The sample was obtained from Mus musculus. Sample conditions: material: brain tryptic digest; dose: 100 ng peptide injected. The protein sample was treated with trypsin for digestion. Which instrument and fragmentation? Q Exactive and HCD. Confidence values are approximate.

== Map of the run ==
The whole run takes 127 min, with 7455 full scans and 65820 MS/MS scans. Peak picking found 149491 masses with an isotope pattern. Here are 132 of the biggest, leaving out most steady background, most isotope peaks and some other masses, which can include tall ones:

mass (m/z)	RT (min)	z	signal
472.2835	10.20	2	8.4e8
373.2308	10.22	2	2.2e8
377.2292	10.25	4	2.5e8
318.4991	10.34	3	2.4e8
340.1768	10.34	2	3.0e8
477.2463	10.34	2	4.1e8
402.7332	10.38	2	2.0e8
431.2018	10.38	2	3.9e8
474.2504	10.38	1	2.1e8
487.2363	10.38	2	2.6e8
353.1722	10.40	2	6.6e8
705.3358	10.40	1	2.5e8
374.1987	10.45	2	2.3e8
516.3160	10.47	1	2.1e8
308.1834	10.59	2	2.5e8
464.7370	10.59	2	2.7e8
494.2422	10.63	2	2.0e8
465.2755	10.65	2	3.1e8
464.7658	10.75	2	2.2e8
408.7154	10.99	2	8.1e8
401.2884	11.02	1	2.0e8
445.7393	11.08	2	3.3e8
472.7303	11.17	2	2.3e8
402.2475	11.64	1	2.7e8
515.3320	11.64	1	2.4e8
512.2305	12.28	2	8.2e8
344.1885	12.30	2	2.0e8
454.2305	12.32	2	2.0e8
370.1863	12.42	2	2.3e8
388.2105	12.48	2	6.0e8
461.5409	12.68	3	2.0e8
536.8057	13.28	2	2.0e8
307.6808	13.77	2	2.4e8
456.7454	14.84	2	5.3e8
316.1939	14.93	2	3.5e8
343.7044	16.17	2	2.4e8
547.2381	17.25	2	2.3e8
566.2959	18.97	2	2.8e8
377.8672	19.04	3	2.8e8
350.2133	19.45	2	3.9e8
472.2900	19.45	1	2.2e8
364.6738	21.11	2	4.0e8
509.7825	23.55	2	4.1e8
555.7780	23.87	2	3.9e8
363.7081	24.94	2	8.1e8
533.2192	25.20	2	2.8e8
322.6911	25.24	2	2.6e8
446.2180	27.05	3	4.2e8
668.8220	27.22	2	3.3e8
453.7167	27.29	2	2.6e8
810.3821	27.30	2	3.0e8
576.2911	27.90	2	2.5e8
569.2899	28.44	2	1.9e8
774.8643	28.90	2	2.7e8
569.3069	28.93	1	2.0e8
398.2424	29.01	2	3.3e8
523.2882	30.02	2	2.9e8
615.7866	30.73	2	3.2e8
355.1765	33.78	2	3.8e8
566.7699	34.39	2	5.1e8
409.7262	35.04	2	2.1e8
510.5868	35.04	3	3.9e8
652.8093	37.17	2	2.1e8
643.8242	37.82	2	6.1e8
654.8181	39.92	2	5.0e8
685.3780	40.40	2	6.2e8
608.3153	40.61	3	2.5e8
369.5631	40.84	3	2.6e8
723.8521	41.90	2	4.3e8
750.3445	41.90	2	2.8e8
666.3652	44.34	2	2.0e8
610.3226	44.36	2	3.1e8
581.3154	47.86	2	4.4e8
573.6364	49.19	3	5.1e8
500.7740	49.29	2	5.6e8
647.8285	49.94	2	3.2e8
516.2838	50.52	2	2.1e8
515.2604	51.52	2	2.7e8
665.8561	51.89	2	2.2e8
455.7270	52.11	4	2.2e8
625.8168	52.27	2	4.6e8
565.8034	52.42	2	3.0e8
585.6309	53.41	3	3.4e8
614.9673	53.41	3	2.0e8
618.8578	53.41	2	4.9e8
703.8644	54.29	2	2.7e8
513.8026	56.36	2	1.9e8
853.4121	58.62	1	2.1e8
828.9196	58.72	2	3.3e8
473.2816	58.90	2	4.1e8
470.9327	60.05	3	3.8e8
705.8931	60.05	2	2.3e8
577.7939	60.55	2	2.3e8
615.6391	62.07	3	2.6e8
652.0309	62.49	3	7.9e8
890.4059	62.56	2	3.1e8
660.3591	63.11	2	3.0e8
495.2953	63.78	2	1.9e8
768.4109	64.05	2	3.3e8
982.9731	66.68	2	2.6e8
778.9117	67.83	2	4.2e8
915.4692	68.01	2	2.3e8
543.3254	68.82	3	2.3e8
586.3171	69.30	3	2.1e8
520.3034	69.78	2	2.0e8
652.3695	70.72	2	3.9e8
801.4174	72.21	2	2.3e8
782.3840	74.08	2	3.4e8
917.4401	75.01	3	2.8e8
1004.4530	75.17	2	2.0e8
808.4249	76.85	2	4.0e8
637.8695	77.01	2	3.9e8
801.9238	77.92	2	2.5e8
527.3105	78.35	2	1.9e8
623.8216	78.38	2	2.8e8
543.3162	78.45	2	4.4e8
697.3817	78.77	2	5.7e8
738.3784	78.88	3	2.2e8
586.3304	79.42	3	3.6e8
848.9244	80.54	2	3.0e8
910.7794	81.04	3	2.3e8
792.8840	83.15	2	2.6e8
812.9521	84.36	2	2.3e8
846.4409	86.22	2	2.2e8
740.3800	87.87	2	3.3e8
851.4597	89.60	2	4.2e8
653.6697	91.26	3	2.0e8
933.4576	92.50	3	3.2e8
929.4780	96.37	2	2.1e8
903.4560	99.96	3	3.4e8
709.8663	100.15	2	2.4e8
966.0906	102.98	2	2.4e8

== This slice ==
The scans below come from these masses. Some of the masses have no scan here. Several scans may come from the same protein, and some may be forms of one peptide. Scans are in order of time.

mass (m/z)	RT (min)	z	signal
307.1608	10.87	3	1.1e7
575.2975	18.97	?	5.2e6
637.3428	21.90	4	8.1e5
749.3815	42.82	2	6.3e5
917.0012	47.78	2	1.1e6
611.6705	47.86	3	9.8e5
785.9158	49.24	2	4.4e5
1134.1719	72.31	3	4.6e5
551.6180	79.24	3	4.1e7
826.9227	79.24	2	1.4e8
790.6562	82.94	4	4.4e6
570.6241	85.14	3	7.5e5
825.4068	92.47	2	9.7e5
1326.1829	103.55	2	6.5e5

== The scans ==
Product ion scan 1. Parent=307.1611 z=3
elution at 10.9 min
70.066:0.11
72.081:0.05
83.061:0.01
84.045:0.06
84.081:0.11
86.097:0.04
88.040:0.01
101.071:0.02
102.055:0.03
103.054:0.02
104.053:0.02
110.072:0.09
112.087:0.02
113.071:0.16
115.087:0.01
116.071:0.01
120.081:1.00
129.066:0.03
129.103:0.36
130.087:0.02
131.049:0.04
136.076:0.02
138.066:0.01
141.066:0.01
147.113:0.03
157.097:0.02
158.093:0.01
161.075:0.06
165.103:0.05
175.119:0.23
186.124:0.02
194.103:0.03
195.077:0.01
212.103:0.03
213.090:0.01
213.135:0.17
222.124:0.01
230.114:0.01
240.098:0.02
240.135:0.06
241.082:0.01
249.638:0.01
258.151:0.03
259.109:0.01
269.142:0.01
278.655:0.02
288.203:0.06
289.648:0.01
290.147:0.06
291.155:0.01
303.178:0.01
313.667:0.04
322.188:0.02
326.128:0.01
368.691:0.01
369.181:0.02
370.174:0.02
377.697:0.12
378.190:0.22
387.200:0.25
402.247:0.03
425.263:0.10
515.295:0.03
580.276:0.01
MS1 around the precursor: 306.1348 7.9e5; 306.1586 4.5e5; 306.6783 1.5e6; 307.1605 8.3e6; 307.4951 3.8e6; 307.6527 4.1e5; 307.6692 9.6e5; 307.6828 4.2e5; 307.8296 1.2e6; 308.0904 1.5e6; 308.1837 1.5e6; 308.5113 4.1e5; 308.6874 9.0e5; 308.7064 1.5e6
Explained peaks:
175.119 y1 +R
290.147 y2 +D
387.200 y3 +P
194.103 y3 2+
515.295 y4 +K
258.151 y4 2+
158.093 y1-NH3
370.174 y3-NH3
249.638 y4-NH3 2+
313.667 y5-H2O 2+
377.697 y6-H2O 2+
378.190 y6-NH3 2+
259.109 b2-NH3
70.066 imm P
84.045 imm E-H2O
84.081 imm K-NH3
88.040 imm D
101.071 imm Q
102.055 imm E
112.087 imm R-NH3
120.081 imm F
Hits:
- FQEKPDR, probability 0.98
Source protein: Secernin-1 (Scrn1, Q9CZC8)

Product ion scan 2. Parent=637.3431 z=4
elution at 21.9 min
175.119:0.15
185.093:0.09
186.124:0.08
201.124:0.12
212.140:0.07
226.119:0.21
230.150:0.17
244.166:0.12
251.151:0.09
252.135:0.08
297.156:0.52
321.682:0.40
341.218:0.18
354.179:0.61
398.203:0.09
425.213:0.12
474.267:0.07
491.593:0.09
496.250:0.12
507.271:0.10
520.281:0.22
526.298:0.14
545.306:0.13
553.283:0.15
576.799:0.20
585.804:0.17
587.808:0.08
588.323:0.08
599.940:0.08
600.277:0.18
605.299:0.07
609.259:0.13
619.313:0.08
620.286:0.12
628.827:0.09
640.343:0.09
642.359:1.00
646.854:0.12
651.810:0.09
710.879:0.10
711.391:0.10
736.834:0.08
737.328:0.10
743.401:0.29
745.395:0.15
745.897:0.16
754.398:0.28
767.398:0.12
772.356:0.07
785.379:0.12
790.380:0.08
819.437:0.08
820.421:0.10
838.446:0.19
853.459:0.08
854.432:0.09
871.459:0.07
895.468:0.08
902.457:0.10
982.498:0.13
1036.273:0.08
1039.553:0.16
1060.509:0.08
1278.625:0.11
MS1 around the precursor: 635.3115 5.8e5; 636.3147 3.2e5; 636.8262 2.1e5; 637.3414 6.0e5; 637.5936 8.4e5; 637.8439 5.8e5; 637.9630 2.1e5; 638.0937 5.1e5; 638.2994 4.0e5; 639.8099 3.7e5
Explained peaks:
474.267 y4
545.306 y5 +A
642.359 y6 +P
321.682 y6 2+
743.401 y7 +T
871.459 y8 +Q
1039.553 y10 +PA
520.281 y10 2+
230.150 b2 +TK
526.298 b5 +PQA
646.854 b13 2+
710.879 b14 2+ +Q
754.398 b15 2+ +S
838.446 b17 2+ +PA
201.124 y2-NH3
853.459 y8-H2O
854.432 y8-NH3
619.313 y12-NH3 2+
212.140 b2-H2O
745.395 b15-H2O 2+
185.093 internal PS
226.119 internal PQ
297.156 internal PQA
354.179 internal QAPG
398.203 internal PAQT
425.213 internal PAQQ
496.250 internal PAQQA
745.897 b15-H2O 2+ 13C
Hits:
- TKPQAPGTAKPSQQSPAQTPAQQAK, probability 0.90
Source protein: Protein piccolo (Pclo, Q9QYX7)

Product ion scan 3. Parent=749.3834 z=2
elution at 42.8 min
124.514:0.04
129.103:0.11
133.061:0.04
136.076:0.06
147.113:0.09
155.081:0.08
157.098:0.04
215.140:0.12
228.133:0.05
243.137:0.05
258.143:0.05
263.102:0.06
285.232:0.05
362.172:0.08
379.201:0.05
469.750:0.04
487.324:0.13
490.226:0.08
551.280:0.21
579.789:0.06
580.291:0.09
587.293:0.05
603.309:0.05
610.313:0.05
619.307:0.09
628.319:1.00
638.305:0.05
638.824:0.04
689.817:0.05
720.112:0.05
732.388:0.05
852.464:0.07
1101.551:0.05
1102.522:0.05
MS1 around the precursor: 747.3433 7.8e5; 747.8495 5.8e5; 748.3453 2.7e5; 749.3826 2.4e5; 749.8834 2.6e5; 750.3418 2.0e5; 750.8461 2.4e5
Explained peaks:
147.113 y1 +K
619.307 y7
732.388 y8 +L
1101.551 y12
579.789 y13 2+ +G
628.319 y14 2+ +P
243.137 b2 +EL
551.280 b6
638.305 b7 +S
129.103 y1-H2O
258.143 y2-H2O
379.201 b4-H2O
215.140 a2
155.081 internal PG
228.133 internal LGG
Hits:
- ELPGPGSQLGGTAGEK, probability 0.99
Source protein: Translation initiation factor eIF2B subunit delta (Eif2b4, Q61749)

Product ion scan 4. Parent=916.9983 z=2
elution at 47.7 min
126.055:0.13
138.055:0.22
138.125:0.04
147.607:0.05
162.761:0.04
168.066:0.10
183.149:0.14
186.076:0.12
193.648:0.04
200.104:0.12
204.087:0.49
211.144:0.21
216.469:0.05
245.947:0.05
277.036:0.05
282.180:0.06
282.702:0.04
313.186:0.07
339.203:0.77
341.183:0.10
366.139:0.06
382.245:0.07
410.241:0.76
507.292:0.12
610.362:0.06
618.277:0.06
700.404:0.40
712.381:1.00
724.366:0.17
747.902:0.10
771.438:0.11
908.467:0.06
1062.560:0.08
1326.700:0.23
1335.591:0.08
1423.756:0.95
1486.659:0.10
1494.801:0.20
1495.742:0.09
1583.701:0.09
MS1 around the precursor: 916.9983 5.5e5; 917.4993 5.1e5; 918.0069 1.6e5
Explained peaks:
700.404 y7
771.438 y8 +A
1326.700 y14
1423.756 y15 +P
712.381 y15 2+
1494.801 y16 +A
747.902 y16 2+
211.144 b2 +PL
339.203 b3 +Q
410.241 b4 +A
507.292 b5 +P
1062.560 b11
183.149 a2
382.245 a4
200.104 internal QA
313.186 internal LQA
Hits:
- PLQAPPTSAAQAPAQGLSK, probability 0.90
Source protein: Protein piccolo (Pclo, Q9QYX7)

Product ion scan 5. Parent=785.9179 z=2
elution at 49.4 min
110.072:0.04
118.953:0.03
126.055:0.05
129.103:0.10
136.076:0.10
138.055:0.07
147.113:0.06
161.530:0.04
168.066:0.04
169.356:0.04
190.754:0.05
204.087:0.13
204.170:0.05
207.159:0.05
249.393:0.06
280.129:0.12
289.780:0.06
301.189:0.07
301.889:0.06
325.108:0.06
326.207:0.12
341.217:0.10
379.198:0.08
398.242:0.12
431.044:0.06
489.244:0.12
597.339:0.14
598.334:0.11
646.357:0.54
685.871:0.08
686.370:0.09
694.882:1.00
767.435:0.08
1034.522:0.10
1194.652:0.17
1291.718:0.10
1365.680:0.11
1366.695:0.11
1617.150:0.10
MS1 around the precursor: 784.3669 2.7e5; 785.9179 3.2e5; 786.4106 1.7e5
Explained peaks:
147.113 y1 +K
341.217 y3 +PP
398.242 y4 +G
597.339 y6 +AQ
1194.652 y12
1291.718 y13 +P
646.357 y13 2+
694.882 y14 2+ +P
280.129 b3 +[-17.0265]-QAP
129.103 y1-H2O
685.871 y14-H2O 2+
686.370 y14-NH3 2+
379.198 internal PPPS
Hits:
- [-17.0265]-QAPPPSQTLAAQGPPK, probability 0.90
Source protein: Protein piccolo (Pclo, Q9QYX7)

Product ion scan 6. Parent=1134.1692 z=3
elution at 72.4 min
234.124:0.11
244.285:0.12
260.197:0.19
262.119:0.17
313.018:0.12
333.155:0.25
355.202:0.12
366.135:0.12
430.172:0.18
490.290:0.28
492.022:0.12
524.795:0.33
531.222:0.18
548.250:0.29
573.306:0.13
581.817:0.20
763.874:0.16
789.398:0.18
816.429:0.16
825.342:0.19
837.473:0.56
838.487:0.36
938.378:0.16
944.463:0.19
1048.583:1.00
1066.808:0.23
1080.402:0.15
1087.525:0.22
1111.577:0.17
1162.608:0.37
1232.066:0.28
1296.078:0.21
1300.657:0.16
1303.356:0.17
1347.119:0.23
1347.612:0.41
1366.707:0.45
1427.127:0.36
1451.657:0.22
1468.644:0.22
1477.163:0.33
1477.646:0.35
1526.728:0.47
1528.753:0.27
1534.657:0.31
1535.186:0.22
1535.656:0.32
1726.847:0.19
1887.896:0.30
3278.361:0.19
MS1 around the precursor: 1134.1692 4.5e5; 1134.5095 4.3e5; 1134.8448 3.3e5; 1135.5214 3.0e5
Explained peaks:
260.197 y2 +IK
490.290 y4 +TE
837.473 y7 +PHL
1048.583 y9 +PN
524.795 y9 2+
1162.608 y10 +N
581.817 y10 2+
1366.707 y12 +GF
1526.728 y13 +C[+57.0215]
763.874 y13 2+
1726.847 y15 +SL
1087.525 y19 2+
1232.066 y21 2+ +C[+57.0215]Q[+0.9840]
1347.119 y23 2+ +TE
1427.127 y24 2+ +C[+57.0215]
1477.646 y25 2+ +T
1534.657 y26 2+ +N
333.155 b3 +ANF
548.250 b5 +NT
938.378 b8 +C[+57.0215]TE
573.306 y10-NH3 2+
1468.644 y25-H2O 2+
430.172 b4-NH3
531.222 b5-NH3
1080.402 b9-H2O
234.124 internal NF-CO
262.119 internal NF
1347.612 y23 2+ 13C
Hits:
- ANFNTC[+57.0215]TEC[+57.0215]Q[+0.9840]STVC[+57.0215]SLC[+57.0215]GFNPNPHLTEIK, probability 0.98
Source protein: Protein piccolo (Pclo, Q9QYX7)

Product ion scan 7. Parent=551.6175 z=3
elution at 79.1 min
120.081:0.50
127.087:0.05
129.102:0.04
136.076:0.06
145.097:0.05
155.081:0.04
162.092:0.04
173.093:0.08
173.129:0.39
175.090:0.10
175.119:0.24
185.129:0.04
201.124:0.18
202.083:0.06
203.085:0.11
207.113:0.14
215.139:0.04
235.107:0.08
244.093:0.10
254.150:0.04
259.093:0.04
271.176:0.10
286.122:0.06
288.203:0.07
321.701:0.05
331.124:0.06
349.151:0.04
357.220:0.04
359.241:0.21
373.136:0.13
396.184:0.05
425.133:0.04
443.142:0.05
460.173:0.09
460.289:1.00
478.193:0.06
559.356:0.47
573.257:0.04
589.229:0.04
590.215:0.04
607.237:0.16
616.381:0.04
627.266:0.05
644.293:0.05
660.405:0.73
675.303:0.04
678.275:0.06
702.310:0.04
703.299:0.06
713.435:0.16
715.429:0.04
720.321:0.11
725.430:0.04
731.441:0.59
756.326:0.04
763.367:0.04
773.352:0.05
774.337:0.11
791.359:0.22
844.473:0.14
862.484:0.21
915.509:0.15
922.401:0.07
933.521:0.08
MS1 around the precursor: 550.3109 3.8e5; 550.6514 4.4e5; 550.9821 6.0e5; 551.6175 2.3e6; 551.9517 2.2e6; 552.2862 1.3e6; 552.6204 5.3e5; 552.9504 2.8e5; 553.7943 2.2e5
Explained peaks:
175.119 y1 +R
288.203 y2 +L
359.241 y3 +A
460.289 y4 +T
559.356 y5 +V
660.405 y6 +T
731.441 y7 +A
862.484 y8 +M
933.521 y9 +A
235.107 b2 +FS
349.151 b3 +N
478.193 b4 +E
607.237 b5 +E
720.321 b6 +I
791.359 b7 +A
922.401 b8 +M
271.176 y2-NH3
321.701 y6-H2O 2+
713.435 y7-H2O
357.220 y7-H2O 2+
844.473 y8-H2O
915.509 y9-H2O
589.229 b5-H2O
590.215 b5-NH3
702.310 b6-H2O
703.299 b6-NH3
773.352 b7-H2O
774.337 b7-NH3
207.113 a2
763.367 a7
145.097 internal AT-CO
155.081 internal AT-H2O
173.093 internal AT
173.129 internal TV-CO
175.090 internal AM-CO
185.129 internal IA
201.124 internal TV
202.083 internal SN
203.085 internal AM
244.093 internal NE
259.093 internal EE
331.124 internal SNE
373.136 internal NEE
120.081 imm F
Hits:
- FSNEEIAMATVTALR, probability 0.99
Source protein: Fructose-bisphosphate aldolase A (Aldoa, P05064)

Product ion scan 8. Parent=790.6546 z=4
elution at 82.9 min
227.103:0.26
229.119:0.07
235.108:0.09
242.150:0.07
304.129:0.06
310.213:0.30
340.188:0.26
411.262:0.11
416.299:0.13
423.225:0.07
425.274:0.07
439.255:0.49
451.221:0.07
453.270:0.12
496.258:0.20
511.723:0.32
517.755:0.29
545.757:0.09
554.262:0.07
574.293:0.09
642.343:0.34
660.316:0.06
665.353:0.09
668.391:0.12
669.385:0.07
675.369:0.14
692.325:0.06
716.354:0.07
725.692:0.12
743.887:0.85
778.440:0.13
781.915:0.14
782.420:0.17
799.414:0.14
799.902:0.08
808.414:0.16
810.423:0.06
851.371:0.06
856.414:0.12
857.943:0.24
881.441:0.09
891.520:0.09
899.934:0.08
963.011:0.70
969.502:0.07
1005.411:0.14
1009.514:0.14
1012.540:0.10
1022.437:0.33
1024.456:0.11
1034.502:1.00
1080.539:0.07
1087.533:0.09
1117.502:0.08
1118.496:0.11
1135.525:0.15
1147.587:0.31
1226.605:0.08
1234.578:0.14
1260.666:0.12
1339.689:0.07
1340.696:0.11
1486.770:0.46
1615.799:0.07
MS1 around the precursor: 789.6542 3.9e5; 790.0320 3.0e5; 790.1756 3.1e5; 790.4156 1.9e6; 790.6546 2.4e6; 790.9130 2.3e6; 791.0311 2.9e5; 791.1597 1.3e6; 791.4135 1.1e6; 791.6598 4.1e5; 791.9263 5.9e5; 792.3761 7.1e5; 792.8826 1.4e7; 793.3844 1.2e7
Explained peaks: none
Hits: no reliable match

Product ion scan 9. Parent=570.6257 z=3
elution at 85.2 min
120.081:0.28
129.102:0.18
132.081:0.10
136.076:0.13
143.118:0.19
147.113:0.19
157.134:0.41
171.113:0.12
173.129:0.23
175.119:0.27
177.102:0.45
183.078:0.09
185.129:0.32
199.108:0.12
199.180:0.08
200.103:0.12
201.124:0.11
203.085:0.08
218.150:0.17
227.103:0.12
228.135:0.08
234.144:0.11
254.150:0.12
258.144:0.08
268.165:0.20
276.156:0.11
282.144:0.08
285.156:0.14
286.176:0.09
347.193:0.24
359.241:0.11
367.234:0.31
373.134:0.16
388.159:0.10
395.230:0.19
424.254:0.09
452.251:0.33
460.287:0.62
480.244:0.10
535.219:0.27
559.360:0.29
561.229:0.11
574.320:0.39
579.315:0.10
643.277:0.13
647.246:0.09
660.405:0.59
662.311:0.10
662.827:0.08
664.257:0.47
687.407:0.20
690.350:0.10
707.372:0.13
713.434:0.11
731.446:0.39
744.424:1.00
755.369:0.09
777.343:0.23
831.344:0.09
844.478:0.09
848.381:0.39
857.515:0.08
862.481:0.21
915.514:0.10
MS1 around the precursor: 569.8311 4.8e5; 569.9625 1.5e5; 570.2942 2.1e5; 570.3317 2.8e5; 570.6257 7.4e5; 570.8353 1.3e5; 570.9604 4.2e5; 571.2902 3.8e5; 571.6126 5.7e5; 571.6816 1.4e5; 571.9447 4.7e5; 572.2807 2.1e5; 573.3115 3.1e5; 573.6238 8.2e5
Relative to scan 7, the neutral mass is about 57.02 Da heavier. The peaks in common include that scan's y1, y3, y4, y5, y6, y7 and y8. Shifted by that mass: that scan's b4 to 535.219, b5 to 664.257, b6 to 777.343, b7 to 848.381.
Explained peaks:
175.119 y1 +R
359.241 y3 +AL
460.287 y4 +T
559.360 y5 +V
660.405 y6 +T
731.446 y7 +A
862.481 y8 +M
535.219 b4
664.257 b5 +E
777.343 b6 +I
848.381 b7 +A
713.434 y7-H2O
844.478 y8-H2O
915.514 y9-H2O
579.315 y11-H2O 2+
388.159 b3-H2O
831.344 b7-NH3
177.102 a1
157.134 internal IA-CO
173.129 internal TV-CO
185.129 internal IA
201.124 internal TV
203.085 internal AM
268.165 internal TAL-H2O
286.176 internal TAL
373.134 internal NEE
120.081 imm F
Hits:
- [+57.0215]-FSNEEIAMATVTALR, probability 0.75
- something else, probability 0.25
Source protein: Fructose-bisphosphate aldolase A (Aldoa, P05064), if the peptide is right

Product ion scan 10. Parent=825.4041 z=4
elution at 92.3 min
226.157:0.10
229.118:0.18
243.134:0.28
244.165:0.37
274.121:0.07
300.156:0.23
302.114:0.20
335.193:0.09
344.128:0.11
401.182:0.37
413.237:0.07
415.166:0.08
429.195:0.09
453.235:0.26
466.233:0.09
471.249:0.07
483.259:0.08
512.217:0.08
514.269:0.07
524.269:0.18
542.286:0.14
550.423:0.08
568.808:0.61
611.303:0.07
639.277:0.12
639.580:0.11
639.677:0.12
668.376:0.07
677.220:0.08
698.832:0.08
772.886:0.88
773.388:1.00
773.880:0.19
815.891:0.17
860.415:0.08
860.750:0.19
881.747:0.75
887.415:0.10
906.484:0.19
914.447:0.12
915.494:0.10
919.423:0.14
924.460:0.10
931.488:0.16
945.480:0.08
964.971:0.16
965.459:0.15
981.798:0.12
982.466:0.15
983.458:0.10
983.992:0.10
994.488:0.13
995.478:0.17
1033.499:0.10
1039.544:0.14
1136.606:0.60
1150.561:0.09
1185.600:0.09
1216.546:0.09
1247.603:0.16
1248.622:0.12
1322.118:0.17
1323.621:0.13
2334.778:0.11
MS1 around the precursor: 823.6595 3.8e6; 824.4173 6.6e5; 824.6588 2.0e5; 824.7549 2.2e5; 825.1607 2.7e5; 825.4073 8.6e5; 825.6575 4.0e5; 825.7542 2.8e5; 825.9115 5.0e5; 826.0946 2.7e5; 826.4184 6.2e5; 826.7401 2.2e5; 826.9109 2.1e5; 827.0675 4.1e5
Explained peaks:
244.165 y2 +PK
1150.561 y10
1247.603 y11 +P
914.447 y16 2+
1033.499 y18 2+ +TH
1322.118 y23 2+
881.747 y23 3+
919.423 y24 3+ +L
243.134 b2 +EL
471.249 b4 +LD
542.286 b5 +A
226.157 y2-H2O
453.235 b4-H2O
524.269 b5-H2O
300.156 internal LDA
344.128 internal PMD
413.237 internal LLDA
415.166 internal PMDA
Hits:
- ELLDALPMDAYTHGC[+57.0215]ILHPELTTDSM[+15.9949]IPK at M+1, probability 0.85
- something else, probability 0.15
Source protein: Ganglioside-induced differentiation-associated protein 1-like 1 (Gdap1l1, Q8VE33)

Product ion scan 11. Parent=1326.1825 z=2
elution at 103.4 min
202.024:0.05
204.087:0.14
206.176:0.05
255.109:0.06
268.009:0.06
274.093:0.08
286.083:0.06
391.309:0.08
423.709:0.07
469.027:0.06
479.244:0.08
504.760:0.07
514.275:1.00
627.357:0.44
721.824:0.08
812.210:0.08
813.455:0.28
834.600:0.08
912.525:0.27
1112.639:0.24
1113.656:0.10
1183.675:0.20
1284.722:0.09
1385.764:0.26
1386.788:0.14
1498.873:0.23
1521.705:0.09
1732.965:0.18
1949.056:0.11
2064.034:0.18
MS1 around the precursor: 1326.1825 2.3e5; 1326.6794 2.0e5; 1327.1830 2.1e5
Explained peaks:
514.275 y4
627.357 y5 +L
813.455 y7 +SV
912.525 y8 +V
1112.639 y10 +SI
1183.675 y11 +A
1284.722 y12 +T
1385.764 y13 +T
1498.873 y14 +L
1732.965 y16 +SF
1949.056 y18 +SE
2064.034 y19 +D
1521.705 b15-H2O
Hits:
- ASGVC[+57.0215]IDSESFLTTASIVSVLPQNR, probability 0.99
Source protein: Secernin-1 (Scrn1, Q9CZC8)

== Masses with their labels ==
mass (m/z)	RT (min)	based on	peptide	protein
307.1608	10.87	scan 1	FQEKPDR	Scrn1
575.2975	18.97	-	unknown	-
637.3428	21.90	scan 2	TKPQAPGTAKPSQQSPAQTPAQQAK	Pclo
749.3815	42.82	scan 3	ELPGPGSQLGGTAGEK	Eif2b4
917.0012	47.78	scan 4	PLQAPPTSAAQAPAQGLSK	Pclo
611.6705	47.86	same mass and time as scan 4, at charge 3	PLQAPPTSAAQAPAQGLSK	Pclo
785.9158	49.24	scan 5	[-17.0265]-QAPPPSQTLAAQGPPK	Pclo
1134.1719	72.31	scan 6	ANFNTC[+57.0215]TEC[+57.0215]Q[+0.9840]STVC[+57.0215]SLC[+57.0215]GFNPNPHLTEIK	Pclo
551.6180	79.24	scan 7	FSNEEIAMATVTALR	Aldoa
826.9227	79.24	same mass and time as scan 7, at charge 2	FSNEEIAMATVTALR	Aldoa
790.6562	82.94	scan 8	unknown	-
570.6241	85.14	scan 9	[+57.0215]-FSNEEIAMATVTALR (uncertain)	Aldoa, if the peptide is right
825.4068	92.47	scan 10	ELLDALPMDAYTHGC[+57.0215]ILHPELTTDSM[+15.9949]IPK at M+1	Gdap1l1
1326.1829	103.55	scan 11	ASGVC[+57.0215]IDSESFLTTASIVSVLPQNR	Scrn1

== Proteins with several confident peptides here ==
- Scans 1 and 11: 2 peptides of Secernin-1 (Scrn1, Q9CZC8). These scans cover residues 262-286 and 337-343 of its 414 residues.
- Scans 2, 4, 5 and 6: 4 peptides of Protein piccolo (Pclo, Q9QYX7). These scans cover residues 244-268, 511-529, 548-576 and 904-919 of its 5068 residues.